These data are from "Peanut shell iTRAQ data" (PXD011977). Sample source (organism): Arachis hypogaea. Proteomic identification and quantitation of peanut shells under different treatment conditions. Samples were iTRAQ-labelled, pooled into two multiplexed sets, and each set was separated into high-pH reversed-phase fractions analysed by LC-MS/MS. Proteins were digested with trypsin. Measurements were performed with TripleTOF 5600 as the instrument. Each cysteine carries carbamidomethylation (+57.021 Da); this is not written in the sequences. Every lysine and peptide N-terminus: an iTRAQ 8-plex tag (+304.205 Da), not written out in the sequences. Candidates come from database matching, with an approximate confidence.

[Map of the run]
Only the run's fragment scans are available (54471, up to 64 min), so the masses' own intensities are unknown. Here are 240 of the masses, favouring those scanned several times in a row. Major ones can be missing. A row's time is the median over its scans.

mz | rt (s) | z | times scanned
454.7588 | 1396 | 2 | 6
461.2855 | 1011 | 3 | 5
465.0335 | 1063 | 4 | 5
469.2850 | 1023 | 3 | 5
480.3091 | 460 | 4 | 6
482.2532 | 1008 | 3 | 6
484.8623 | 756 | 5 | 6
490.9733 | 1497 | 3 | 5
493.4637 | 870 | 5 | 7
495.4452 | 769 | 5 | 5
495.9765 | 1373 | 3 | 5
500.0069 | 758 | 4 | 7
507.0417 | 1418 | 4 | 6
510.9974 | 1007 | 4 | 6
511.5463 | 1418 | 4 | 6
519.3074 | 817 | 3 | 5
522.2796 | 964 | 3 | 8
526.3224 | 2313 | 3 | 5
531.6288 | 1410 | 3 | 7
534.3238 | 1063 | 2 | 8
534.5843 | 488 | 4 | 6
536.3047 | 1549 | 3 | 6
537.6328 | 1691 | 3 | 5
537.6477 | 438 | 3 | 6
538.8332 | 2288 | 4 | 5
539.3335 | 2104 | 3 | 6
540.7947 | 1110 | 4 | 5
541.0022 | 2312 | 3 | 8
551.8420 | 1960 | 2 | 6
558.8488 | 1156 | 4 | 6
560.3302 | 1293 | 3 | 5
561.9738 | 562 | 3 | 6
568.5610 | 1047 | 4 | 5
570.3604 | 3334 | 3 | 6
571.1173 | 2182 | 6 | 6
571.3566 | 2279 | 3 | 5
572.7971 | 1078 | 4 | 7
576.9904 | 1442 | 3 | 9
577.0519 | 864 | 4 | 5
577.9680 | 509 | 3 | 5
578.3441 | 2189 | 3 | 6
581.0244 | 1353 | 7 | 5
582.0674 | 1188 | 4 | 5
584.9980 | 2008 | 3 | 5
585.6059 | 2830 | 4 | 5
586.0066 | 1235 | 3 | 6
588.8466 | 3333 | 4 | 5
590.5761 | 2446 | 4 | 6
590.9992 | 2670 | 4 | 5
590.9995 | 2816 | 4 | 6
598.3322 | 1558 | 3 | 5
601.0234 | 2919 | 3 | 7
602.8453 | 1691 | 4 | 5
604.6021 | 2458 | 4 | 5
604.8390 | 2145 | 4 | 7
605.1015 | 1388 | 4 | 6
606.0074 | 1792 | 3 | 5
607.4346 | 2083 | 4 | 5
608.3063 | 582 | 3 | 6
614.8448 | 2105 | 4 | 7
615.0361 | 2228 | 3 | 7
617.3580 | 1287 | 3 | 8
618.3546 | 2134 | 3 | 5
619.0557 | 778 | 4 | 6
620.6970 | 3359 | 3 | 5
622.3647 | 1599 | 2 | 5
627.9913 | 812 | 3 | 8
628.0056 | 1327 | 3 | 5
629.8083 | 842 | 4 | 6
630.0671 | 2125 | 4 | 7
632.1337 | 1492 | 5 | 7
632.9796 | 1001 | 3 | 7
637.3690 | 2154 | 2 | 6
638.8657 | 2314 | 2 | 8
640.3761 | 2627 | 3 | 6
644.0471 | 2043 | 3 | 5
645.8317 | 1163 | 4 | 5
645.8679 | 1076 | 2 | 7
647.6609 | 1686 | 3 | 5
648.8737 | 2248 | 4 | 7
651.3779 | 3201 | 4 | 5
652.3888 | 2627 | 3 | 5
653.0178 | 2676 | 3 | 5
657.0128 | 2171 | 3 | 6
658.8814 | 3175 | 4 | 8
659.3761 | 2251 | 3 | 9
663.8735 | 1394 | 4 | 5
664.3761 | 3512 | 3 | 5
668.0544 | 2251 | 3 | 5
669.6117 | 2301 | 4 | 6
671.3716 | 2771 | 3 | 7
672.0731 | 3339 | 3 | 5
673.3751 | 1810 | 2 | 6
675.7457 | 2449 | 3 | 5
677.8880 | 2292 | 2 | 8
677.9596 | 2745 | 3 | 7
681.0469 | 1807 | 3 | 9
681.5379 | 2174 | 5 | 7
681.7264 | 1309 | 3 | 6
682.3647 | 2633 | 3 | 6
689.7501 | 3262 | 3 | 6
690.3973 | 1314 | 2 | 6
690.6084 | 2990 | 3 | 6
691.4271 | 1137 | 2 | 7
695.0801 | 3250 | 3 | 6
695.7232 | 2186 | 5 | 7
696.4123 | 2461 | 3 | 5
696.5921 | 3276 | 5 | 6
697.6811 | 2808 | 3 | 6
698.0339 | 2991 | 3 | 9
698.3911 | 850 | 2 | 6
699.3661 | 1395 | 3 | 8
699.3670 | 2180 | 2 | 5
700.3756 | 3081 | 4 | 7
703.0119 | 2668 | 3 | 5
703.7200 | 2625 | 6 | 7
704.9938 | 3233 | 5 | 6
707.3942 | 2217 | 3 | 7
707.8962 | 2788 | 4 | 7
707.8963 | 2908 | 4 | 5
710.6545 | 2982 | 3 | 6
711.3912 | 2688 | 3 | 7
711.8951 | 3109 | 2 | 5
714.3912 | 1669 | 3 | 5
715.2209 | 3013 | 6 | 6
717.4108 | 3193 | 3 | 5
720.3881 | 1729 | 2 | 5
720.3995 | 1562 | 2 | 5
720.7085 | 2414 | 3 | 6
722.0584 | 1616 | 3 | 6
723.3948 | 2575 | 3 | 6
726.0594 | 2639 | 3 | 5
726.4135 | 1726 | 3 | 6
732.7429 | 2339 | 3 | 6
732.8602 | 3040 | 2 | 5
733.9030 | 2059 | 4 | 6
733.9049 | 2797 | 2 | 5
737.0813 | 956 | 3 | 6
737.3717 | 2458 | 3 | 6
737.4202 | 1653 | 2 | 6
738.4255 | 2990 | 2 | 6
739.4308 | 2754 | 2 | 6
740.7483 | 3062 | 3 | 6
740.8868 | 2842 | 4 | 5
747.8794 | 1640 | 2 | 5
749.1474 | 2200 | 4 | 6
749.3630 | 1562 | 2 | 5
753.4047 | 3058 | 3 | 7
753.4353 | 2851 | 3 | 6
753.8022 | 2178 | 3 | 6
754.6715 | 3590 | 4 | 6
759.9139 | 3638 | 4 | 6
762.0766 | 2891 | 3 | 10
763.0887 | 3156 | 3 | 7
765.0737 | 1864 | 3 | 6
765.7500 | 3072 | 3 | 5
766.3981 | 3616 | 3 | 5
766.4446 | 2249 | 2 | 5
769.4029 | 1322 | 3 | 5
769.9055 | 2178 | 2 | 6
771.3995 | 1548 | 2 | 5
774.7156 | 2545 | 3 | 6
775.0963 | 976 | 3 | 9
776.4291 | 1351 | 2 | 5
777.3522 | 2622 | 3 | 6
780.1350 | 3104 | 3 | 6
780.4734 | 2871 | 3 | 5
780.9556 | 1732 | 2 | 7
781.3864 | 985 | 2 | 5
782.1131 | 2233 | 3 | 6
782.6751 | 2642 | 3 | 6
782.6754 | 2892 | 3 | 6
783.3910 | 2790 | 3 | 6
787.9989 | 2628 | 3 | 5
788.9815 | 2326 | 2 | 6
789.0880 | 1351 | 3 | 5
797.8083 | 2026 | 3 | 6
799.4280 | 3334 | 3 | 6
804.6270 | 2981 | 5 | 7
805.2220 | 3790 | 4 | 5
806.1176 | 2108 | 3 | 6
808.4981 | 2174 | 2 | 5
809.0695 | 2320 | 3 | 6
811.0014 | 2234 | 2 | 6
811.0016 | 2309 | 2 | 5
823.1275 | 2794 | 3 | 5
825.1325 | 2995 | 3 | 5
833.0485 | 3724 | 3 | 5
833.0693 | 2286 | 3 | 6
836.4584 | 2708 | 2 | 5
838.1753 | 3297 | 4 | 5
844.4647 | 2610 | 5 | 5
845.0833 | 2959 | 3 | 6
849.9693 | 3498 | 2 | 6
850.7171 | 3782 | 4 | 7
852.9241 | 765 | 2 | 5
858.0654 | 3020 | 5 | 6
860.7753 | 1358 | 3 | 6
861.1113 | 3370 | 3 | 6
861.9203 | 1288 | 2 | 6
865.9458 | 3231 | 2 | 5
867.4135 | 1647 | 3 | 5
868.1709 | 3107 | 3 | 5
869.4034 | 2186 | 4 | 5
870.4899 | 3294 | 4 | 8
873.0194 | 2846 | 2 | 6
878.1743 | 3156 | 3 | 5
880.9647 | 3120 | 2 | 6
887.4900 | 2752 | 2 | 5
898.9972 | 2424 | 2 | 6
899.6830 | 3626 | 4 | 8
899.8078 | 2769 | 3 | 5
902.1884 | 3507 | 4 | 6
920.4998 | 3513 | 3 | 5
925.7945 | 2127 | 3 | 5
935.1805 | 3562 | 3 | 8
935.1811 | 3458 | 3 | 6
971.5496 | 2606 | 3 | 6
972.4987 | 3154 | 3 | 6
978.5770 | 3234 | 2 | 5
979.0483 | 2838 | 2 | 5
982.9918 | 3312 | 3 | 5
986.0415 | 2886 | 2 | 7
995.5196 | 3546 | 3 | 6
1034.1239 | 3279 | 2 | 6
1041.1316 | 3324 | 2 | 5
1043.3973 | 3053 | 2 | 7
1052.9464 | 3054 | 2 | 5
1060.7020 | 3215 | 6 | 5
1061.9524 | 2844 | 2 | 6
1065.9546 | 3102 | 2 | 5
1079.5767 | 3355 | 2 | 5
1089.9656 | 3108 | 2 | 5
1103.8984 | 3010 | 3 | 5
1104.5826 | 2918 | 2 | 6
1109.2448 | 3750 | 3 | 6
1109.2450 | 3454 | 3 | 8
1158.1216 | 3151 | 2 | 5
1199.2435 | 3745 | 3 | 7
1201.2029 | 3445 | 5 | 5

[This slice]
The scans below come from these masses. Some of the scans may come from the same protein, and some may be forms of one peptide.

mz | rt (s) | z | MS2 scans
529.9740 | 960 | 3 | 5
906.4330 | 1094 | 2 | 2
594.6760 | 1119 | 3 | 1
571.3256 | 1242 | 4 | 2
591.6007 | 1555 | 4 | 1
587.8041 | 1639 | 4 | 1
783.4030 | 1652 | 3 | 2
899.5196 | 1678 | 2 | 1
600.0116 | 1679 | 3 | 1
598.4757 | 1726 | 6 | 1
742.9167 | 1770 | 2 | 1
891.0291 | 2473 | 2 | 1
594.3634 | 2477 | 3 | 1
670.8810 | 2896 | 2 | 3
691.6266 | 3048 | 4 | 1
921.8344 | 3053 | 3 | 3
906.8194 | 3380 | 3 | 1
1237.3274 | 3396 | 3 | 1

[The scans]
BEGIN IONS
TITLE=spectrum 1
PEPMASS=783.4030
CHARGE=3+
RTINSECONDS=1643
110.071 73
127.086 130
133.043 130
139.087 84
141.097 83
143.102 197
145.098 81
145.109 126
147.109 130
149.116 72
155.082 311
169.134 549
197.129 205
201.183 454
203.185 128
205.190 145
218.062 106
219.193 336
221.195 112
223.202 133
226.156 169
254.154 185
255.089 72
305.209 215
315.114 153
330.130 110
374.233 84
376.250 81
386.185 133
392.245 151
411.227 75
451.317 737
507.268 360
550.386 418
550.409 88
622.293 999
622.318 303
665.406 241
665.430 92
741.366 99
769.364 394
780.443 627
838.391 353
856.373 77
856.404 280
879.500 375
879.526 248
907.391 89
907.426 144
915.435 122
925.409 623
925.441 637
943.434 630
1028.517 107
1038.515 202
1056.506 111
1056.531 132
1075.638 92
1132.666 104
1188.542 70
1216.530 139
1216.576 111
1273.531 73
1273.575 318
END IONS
Identified fragments: {"y1": 451.317, "y2": 550.386, "y3": 665.406, "y4": 780.443, "y5": 879.500, "y7": 1075.638, "y8": 1132.666, "b1": 392.245, "b2": 507.268, "b3": 622.293, "b4": 769.364, "b5": 856.404, "b6": 943.434, "b7": 1056.506, "b8": 1216.530, "b9": 1273.575, "b5-18": 838.391, "b6-18": 925.409, "b7-18": 1038.515, "a4": 741.366, "a6": 915.435, "a7": 1028.517, "a8": 1188.542, "internal-GP-28": 127.086, "internal-GP": 155.082, "internal-PV-28": 169.134, "internal-PV": 197.129, "internal-CGP": 315.114, "internal-VDD": 330.130, "internal-PVVD": 411.227, "imm C(cam)": 133.043}
Top hit: SDDFSSLCGPVVDDVK (99%)

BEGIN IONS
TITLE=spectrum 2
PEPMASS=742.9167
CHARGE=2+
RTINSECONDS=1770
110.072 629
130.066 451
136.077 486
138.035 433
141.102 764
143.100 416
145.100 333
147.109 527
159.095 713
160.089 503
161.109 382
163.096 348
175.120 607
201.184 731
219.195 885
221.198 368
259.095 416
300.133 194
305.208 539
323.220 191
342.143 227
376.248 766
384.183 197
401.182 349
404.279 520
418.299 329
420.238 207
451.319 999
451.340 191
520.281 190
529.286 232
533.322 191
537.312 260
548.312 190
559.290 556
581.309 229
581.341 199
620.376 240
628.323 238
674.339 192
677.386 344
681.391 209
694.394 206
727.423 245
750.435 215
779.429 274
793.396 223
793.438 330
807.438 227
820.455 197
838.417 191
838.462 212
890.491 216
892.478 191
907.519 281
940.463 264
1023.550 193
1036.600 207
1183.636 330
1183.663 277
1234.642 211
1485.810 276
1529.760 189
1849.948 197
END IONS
Identified fragments: no ion series assigned
Top hit: none found

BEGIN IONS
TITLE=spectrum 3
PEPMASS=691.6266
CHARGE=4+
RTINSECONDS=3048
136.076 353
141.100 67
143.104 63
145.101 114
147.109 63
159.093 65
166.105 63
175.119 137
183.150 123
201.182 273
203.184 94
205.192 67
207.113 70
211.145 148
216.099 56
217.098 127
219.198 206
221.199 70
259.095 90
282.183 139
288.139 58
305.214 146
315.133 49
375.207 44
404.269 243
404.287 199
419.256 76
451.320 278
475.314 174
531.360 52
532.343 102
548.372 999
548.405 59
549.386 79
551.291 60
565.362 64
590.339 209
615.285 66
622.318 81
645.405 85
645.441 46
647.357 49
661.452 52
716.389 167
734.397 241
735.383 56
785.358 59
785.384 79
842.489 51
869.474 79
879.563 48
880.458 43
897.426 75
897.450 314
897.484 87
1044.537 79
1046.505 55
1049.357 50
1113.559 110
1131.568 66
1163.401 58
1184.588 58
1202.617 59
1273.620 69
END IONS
Identified fragments: {"y1": 451.320, "y2": 548.372, "y3": 661.452, "y5": 879.563, "b1": 404.287, "b2": 475.314, "b3": 590.339, "b4": 647.357, "b5": 734.397, "b6": 897.450, "b7": 1044.537, "b8": 1131.568, "b9": 1202.617, "b10": 1273.620, "b5-18": 716.389, "b8-18": 1113.559, "b9-18": 1184.588, "internal-PL-28": 183.150, "internal-PL": 211.145, "internal-SQ": 216.099, "internal-PLA": 282.183, "imm Y": 136.076, "intact tag": 305.214}
Top hit: VAN[Deamidated]GSYFSAASQADPLAFLPK (98%)

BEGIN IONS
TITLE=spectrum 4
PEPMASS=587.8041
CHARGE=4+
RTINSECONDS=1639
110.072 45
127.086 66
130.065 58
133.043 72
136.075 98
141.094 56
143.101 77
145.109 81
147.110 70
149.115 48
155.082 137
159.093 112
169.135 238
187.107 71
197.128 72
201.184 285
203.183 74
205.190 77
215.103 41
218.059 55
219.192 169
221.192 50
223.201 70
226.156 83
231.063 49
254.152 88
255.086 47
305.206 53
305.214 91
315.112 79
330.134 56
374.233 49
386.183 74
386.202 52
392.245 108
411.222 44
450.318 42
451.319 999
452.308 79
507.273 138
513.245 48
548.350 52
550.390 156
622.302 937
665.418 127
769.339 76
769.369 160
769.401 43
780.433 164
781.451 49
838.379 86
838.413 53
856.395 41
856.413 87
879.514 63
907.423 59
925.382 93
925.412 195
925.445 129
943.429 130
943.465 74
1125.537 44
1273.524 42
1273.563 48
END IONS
The same neutral mass as scan 1, at another charge and at about the same time. The peaks in common include scan 1's b5, b6, b9, y1, y2, y3, y4 and y5.
Identified fragments: {"y1": 451.319, "y2": 550.390, "y3": 665.418, "y4": 780.433, "y5": 879.514, "b1": 392.245, "b2": 507.273, "b3": 622.302, "b4": 769.369, "b5": 856.395, "b6": 943.429, "b9": 1273.563, "b5-18": 838.379, "b6-18": 925.412, "internal-GP-28": 127.086, "internal-GP": 155.082, "internal-PV-28": 169.135, "internal-VD-28": 187.107, "internal-PV": 197.128, "internal-VD": 215.103, "internal-CG": 218.059, "internal-DD": 231.063, "internal-GPV": 254.152, "internal-CGP": 315.112, "internal-PVVD": 411.222, "imm C(cam)": 133.043, "intact tag": 305.214}
Top hit: SDDFSSLCGPVVDDVK (99%)

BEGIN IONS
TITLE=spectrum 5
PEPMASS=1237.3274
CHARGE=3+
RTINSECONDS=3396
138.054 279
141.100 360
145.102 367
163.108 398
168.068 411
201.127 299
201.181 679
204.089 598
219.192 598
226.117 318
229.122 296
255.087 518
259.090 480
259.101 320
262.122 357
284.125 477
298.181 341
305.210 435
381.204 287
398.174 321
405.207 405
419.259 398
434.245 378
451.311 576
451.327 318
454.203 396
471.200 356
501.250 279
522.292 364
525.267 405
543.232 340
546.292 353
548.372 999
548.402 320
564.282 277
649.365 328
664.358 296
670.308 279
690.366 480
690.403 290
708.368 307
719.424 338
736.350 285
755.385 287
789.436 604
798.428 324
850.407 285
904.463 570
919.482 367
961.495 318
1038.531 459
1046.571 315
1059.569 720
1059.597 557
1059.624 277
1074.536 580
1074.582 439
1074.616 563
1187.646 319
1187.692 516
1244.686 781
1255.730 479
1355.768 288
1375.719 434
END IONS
Identified fragments: {"y1": 451.311, "y2": 548.372, "y4": 719.424, "y7": 1059.569, "b1": 419.259, "b4": 690.366, "b5": 789.436, "b6": 904.463, "b7": 961.495, "b8": 1074.582, "b9": 1187.646, "b10": 1244.686, "b11": 1375.719, "a8": 1046.571, "intact tag": 305.210}
Top hit: NAEAVDGLLGMGFGFVEVGSVTPVPQDGNPK (90%)

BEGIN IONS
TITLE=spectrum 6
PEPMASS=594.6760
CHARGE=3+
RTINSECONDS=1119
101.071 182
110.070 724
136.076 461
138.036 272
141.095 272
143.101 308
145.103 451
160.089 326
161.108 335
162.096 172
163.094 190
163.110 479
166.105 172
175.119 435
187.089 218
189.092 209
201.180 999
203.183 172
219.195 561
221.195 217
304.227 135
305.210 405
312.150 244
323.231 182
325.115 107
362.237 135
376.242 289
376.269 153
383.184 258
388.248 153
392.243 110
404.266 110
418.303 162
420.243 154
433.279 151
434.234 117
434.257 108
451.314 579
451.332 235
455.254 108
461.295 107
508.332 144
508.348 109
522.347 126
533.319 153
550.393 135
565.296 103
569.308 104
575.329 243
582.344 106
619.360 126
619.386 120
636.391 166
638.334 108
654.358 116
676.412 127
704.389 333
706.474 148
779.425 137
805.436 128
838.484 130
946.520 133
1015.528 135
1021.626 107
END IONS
Identified fragments: {"y1": 451.314, "y2": 508.332, "y3": 636.391, "b1": 376.242, "b3": 575.329, "b4": 704.389, "b6": 946.520, "y3-17": 619.360, "b7-18": 1015.528, "imm Q": 101.071, "intact tag": 305.210}
Top hit: AAQELESIQGK (90%)

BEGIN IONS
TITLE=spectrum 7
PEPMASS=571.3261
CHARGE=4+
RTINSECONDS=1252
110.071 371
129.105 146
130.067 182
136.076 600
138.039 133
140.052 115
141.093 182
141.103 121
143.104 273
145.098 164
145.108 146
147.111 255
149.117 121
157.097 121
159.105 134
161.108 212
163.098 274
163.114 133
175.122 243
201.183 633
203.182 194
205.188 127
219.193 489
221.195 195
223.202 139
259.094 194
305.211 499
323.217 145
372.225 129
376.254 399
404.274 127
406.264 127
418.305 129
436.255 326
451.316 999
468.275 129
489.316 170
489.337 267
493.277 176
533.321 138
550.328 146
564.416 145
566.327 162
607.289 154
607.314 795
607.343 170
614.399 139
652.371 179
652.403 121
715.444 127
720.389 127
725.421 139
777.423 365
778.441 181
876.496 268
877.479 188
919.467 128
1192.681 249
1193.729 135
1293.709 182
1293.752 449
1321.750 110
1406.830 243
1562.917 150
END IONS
Identified fragments: {"y1": 451.316, "y8": 1192.681, "y9": 1293.752, "y10": 1406.830, "y12": 1562.917, "b1": 436.255, "b2": 493.277, "b3": 607.314, "b4": 720.389, "b5": 777.423, "b6": 876.496, "intact tag": 305.211}
Top hit: MGNIGVLTGTQGEIRK (90%)

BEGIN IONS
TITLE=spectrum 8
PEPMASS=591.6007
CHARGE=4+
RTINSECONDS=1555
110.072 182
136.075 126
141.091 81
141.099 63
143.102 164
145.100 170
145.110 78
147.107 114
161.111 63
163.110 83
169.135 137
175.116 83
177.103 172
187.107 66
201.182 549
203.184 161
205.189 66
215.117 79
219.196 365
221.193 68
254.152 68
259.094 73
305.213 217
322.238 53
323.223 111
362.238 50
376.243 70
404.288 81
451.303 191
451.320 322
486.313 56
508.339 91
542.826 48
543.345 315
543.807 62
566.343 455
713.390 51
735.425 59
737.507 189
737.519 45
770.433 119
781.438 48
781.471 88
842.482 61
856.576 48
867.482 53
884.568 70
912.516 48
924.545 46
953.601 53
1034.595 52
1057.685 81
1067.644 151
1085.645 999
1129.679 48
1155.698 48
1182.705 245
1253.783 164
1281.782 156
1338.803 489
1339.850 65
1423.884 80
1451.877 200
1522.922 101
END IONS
Identified fragments: {"y1": 451.320, "y2": 566.343, "y4": 770.433, "y6": 912.516, "b1": 737.507, "b2": 884.568, "b3^2": 486.313, "b4": 1085.645, "b5": 1182.705, "b6": 1281.782, "b7": 1338.803, "b8": 1451.877, "b9": 1522.922, "b3-18": 953.601, "b4-18": 1067.644, "a2": 856.576, "a6": 1253.783, "a8": 1423.884, "internal-PVG": 254.152, "intact tag": 305.213}
Top hit: KFSNPVGLAAGFDK (99%)

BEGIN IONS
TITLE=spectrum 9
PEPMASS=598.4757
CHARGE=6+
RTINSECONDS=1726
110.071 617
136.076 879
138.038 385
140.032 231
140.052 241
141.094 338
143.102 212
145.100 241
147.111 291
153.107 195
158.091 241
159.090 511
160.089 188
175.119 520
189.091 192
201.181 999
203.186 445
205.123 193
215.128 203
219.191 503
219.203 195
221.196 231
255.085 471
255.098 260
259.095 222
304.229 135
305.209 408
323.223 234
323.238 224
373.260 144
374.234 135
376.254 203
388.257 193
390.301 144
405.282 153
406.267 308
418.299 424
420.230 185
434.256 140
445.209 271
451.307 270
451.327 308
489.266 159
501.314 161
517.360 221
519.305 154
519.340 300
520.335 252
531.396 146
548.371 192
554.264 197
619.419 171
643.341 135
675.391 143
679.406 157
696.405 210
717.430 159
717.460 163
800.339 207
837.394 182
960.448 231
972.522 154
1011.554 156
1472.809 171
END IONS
Identified fragments: no ion series assigned
Top hit: unidentified

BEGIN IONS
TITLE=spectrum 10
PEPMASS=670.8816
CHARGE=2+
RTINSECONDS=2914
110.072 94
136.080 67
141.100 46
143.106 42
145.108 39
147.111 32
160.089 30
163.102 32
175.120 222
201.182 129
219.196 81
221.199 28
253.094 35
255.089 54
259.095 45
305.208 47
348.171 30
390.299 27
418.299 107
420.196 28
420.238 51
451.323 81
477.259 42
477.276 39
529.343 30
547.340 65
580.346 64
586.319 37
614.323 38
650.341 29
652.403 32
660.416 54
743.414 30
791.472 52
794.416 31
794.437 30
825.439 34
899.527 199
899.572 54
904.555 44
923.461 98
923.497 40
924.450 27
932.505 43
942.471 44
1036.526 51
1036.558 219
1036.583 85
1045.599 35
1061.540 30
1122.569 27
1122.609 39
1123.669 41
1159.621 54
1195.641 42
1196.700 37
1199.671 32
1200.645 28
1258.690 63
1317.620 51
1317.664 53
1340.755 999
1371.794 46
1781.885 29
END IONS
Identified fragments: {"y1": 175.120, "y6": 794.416, "y7": 923.461, "b1": 418.299, "b2": 547.340, "b3": 660.416, "b4": 791.472, "b5": 904.555, "y3-17": 420.196, "a1": 390.299, "p": 1340.755}
Top hit: LELMLFDR (99%)

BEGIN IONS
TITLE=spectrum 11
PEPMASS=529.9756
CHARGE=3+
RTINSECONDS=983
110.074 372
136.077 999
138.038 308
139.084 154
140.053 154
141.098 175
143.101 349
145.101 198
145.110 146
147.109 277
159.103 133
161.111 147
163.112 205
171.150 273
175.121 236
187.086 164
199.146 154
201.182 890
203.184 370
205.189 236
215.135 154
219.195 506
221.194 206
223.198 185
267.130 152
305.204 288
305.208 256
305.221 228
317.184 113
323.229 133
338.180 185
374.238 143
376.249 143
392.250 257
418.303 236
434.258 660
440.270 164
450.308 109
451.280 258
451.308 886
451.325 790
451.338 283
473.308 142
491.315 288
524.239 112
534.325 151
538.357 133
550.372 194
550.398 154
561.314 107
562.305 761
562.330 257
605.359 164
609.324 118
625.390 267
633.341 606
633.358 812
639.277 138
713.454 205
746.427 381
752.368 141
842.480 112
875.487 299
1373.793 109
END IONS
Identified fragments: {"y1": 451.325, "y2": 550.398, "y3": 713.454, "y4": 842.480, "b1": 434.258, "b2": 562.305, "b3": 633.358, "b4": 746.427, "b5": 875.487, "a2": 534.325, "a3": 605.359, "imm Y": 136.077}
Top hit: EQAIEYVK (99%)

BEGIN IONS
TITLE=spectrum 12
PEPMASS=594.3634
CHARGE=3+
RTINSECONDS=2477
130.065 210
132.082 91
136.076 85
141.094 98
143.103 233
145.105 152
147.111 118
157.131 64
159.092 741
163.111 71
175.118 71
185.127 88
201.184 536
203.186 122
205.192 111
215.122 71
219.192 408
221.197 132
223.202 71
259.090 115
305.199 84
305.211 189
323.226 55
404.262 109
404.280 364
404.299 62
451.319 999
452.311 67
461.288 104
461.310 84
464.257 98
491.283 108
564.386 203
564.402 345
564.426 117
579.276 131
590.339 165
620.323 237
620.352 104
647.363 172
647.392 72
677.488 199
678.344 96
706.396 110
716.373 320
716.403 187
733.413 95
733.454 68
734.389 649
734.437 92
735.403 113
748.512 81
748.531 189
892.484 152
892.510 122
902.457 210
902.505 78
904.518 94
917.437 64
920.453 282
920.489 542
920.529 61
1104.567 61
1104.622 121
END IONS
Identified fragments: {"y1": 451.319, "y2": 564.402, "y3": 677.488, "y4": 748.531, "b1": 404.280, "b2": 461.310, "b3": 590.339, "b4": 647.363, "b5": 734.389, "b6": 920.489, "b6-18": 902.457, "a6": 892.484, "internal-IA": 185.127, "imm W": 159.092, "intact tag": 305.211}
Top hit: VGEGSWIALIK (99%)

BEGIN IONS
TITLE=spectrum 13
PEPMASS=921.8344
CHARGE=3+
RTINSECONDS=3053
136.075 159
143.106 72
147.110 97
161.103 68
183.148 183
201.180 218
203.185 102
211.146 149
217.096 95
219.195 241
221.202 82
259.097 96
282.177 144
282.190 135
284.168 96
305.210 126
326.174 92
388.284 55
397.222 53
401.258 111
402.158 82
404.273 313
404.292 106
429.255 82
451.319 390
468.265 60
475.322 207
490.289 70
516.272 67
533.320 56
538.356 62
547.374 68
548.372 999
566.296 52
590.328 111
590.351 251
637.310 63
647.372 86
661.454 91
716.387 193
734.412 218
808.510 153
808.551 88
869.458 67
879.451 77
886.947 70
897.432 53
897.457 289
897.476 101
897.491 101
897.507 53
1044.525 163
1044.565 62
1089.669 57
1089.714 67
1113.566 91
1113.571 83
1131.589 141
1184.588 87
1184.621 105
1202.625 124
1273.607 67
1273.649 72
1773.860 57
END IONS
The same neutral mass as scan 3, at another charge and at about the same time. Recurring here: scan 3's b3, b4, b5, b6, b7, y1, y2 and y3.
Identified fragments: {"y1": 451.319, "y2": 548.372, "y3": 661.454, "y4": 808.510, "y7": 1089.714, "b1": 404.273, "b2": 475.322, "b3": 590.351, "b4": 647.372, "b5": 734.412, "b6": 897.457, "b7": 1044.525, "b10": 1273.649, "b5-18": 716.387, "b6-18": 879.451, "b8-18": 1113.566, "b9-18": 1184.588, "internal-PL-28": 183.148, "internal-PL": 211.146, "internal-DPL": 326.174, "imm Y": 136.075}
Top hit: VAN[Deamidated]GSYFSAASQADPLAFLPK (99%)

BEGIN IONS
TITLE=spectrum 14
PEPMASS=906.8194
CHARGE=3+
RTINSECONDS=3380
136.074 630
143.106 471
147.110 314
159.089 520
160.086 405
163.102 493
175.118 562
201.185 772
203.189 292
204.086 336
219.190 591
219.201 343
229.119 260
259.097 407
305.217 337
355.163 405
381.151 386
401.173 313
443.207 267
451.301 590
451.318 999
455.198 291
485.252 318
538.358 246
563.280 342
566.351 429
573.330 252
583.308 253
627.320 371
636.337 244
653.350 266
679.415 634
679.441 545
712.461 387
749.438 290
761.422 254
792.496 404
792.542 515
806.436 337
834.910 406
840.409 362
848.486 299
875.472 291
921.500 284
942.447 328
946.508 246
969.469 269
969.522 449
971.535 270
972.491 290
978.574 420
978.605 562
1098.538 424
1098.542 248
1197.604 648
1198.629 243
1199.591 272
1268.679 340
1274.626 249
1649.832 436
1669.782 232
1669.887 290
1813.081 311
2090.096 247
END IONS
Identified fragments: {"y1": 451.318, "y2": 566.351, "y3": 679.441, "y5": 978.605, "b3": 636.337, "b5": 806.436, "b7": 1098.542, "b8": 1197.604, "internal-NAAW": 443.207, "imm Y": 136.074, "imm W": 159.089}
Top hit: MAELGYEVAQSNAAWILDK selected as M+1 (75%); MAELGYEVAQSN[Deamidated]AAWILDK (10%)

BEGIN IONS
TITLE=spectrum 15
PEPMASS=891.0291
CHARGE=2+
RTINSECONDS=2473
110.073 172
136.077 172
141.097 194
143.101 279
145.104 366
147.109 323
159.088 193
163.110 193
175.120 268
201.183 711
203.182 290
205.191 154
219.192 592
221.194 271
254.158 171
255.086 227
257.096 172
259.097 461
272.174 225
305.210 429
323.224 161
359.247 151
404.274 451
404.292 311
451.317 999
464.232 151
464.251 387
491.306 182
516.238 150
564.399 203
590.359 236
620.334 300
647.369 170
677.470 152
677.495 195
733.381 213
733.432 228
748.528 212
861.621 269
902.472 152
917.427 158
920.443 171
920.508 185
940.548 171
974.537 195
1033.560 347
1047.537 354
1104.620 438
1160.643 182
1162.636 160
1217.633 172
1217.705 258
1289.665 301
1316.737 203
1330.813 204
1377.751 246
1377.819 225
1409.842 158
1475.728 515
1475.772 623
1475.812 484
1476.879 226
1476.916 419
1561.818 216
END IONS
The same neutral mass as scan 12, at another charge and at about the same time. Shared peaks include scan 12's b1, b4, y1, y2, y3 and y4.
Identified fragments: {"y1": 451.317, "y2": 564.399, "y3": 677.495, "y4": 748.528, "y5": 861.621, "y10": 1377.819, "b1": 404.274, "b3": 590.359, "b4": 647.369, "b7": 1033.560, "b8": 1104.620, "b9": 1217.705, "b6-18": 902.472}
Top hit: VGEGSWIALIK (90%)

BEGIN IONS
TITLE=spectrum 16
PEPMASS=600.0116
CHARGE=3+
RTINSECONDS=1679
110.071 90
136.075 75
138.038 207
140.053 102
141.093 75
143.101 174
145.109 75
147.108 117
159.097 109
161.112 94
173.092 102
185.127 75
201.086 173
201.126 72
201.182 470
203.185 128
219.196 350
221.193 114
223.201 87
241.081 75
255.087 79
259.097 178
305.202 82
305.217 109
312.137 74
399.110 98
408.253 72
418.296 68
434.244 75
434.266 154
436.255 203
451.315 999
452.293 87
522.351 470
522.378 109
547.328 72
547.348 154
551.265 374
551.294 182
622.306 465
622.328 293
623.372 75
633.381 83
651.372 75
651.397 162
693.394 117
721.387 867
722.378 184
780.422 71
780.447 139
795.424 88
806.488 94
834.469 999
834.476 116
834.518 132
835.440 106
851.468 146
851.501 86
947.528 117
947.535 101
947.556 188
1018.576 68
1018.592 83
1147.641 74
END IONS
Identified fragments: {"y1": 451.315, "y2": 522.351, "y3": 651.397, "y4": 780.447, "y5": 851.468, "b1": 436.255, "b3": 622.306, "b4": 721.387, "b5": 834.469, "b6": 947.556, "b7": 1018.592, "b8": 1147.641, "y3-18": 633.381, "y6-17": 947.535, "a1": 408.253, "a4": 693.394, "internal-AE-28": 173.092, "internal-LA": 185.127, "internal-AE": 201.086}
Top hit: MN[Deamidated]AVLLAEEAK (98%)

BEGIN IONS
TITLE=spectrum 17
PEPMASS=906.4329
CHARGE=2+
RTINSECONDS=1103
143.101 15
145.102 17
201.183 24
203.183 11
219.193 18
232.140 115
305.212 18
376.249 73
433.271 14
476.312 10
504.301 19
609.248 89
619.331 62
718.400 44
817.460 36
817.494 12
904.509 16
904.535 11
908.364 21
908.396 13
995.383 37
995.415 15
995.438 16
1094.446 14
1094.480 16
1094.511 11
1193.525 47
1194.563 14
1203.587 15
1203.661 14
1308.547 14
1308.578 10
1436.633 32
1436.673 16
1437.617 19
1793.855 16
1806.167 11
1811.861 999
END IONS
Identified fragments: {"y2": 232.140, "y5": 609.248, "y8": 908.364, "y9": 995.383, "y10": 1094.446, "y11": 1193.525, "y12": 1308.547, "y14": 1436.633, "b1": 376.249, "b2": 433.271, "b3": 504.301, "b4": 619.331, "b5": 718.400, "b6": 817.460, "b7": 904.509, "a3": 476.312, "p": 1811.861, "intact tag": 305.212}
Top hit: AGADVVSPSDMMDGR (99%)

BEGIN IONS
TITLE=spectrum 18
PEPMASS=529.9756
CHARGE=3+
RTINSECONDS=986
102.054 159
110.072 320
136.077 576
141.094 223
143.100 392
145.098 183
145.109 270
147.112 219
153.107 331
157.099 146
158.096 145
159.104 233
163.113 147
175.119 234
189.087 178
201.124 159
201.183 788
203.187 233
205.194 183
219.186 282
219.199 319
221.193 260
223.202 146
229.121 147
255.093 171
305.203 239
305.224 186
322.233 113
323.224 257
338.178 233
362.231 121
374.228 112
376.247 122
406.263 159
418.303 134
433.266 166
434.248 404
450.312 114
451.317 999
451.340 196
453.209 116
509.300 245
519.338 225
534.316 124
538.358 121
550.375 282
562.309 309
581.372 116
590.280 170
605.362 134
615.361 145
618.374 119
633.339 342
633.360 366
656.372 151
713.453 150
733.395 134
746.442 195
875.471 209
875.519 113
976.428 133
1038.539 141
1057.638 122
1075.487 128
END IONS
The same precursor as scan 11 and at about the same time. The peaks in common include that scan's b1, b2, b3, b4, b5, y1 and y3.
Identified fragments: {"y1": 451.317, "y3": 713.453, "b1": 434.248, "b2": 562.309, "b3": 633.360, "b4": 746.442, "b5": 875.471, "b6": 1038.539, "a1": 406.263, "a2": 534.316, "a3": 605.362, "imm E": 102.054, "imm Y": 136.077}
Top hit: EQAIEYVK (99%)

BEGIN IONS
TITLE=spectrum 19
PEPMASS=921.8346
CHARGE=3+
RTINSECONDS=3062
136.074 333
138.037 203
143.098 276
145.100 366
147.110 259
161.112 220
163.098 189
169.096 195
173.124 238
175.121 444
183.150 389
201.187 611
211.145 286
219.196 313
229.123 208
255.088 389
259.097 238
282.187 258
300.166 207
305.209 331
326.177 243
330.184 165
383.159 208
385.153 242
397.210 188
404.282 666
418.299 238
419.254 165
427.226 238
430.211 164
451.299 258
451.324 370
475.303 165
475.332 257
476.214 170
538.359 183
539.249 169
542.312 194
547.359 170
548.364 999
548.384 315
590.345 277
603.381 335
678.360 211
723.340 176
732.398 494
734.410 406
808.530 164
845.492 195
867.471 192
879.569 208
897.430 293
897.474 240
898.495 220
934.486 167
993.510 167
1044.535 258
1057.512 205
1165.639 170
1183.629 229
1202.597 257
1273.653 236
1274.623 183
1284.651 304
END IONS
The same precursor as scan 13 and at about the same time. Recurring here: scan 13's b1, b3, b5, b6, b7, b10, y1 and y2.
Identified fragments: {"y1": 451.324, "y2": 548.364, "y4": 808.530, "y5": 879.569, "b1": 404.282, "b3": 590.345, "b5": 734.410, "b6": 897.474, "b7": 1044.535, "b9": 1202.597, "b10": 1273.653, "internal-ADPL": 397.210, "imm Y": 136.074}
Top hit: VAN[Deamidated]GSYFSAASQADPLAFLPK (98%)

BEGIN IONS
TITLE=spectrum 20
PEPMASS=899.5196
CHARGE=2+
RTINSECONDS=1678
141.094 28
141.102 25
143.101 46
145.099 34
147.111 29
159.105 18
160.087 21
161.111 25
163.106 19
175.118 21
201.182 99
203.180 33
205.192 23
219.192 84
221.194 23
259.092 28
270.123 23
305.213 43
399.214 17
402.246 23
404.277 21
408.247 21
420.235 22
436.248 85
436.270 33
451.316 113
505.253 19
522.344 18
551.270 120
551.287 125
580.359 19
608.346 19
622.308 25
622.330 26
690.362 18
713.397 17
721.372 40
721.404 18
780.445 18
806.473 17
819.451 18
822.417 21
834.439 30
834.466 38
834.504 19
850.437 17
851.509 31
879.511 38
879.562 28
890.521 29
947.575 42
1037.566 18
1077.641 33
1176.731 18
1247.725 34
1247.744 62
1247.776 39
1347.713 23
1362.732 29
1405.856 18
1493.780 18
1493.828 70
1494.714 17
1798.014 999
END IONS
Same neutral mass as scan 16, in a different charge state and at about the same time. The peaks in common include that scan's b1, b3, b4, b5, y1 and y4.
Identified fragments: {"y1": 451.316, "y4": 780.445, "y7": 1077.641, "y8": 1176.731, "y9": 1247.744, "b1": 436.248, "b2": 551.287, "b3": 622.308, "b4": 721.372, "b5": 834.466, "b10": 1347.713, "y5-17": 834.439, "y8-17^2": 580.359, "a5": 806.473, "p-18^2": 890.521, "p": 1798.014, "intact tag": 305.213}
Top hit: MN[Deamidated]AVLLAEEAK (99%)

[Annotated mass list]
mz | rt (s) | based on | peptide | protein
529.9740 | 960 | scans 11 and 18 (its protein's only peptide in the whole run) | EQAIEYVK | Vesicle-fusing ATPase (A0A445E4Z5) (rests on one peptide)
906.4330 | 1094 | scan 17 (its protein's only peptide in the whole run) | AGADVVSPSDMMDGR | Delta-aminolevulinic acid dehydratase (A0A445CA05) (rests on one peptide)
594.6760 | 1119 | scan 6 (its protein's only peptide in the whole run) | AAQELESIQGK | Amine oxidase domain-containing protein (A0A445BHG4) (rests on one peptide)
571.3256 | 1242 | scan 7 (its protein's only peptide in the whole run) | MGNIGVLTGTQGEIRK | peroxidase (A0A445DIV1) (rests on one peptide)
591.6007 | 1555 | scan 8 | KFSNPVGLAAGFDK | Dihydroorotate dehydrogenase (quinone), mitochondrial (A0A444XUE9)
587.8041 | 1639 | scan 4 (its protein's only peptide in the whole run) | SDDFSSLCGPVVDDVK | DUF642 domain-containing protein (A0A445CVZ8) (rests on one peptide)
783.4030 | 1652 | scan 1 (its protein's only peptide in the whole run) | SDDFSSLCGPVVDDVK | DUF642 domain-containing protein (A0A445CVZ8) (rests on one peptide)
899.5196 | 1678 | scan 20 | MN[Deamidated]AVLLAEEAK | Glycosyltransferase (A0A444YKZ4)
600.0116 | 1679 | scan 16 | MN[Deamidated]AVLLAEEAK | Glycosyltransferase (A0A444YKZ4)
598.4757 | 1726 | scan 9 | unknown | -
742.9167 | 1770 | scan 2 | unknown | -
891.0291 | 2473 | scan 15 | VGEGSWIALIK | glutathione transferase (A0A444XBF2)
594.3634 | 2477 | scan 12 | VGEGSWIALIK | glutathione transferase (A0A444XBF2)
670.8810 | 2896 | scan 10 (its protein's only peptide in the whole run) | LELMLFDR | L-ascorbate peroxidase (A0A445C0Z0) (rests on one peptide)
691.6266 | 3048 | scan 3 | VAN[Deamidated]GSYFSAASQADPLAFLPK | Glycosyltransferase (A0A444YKZ4)
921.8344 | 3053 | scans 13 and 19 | VAN[Deamidated]GSYFSAASQADPLAFLPK | Glycosyltransferase (A0A444YKZ4)
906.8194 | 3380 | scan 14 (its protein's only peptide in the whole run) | MAELGYEVAQSNAAWILDK selected as M+1 (modification uncertain) | ERAD-associated E3 ubiquitin-protein ligase component HRD3A (A0A445DNC3) (rests on one peptide)
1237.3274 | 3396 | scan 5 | NAEAVDGLLGMGFGFVEVGSVTPVPQDGNPK | Dihydroorotate dehydrogenase (quinone), mitochondrial (A0A444XUE9)

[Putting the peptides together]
- Scans 3, 13, 16, 19 and 20: 2 peptides of Glycosyltransferase (Ahy_B06g081433, A0A444YKZ4). These scans cover residues 325-345 and 406-416 of its 495 residues.
- Scans 5 and 8: 2 peptides of Dihydroorotate dehydrogenase (quinone), mitochondrial (Ahy_B09g099659, A0A444XUE9). These scans cover residues 115-159 of its 1599 residues.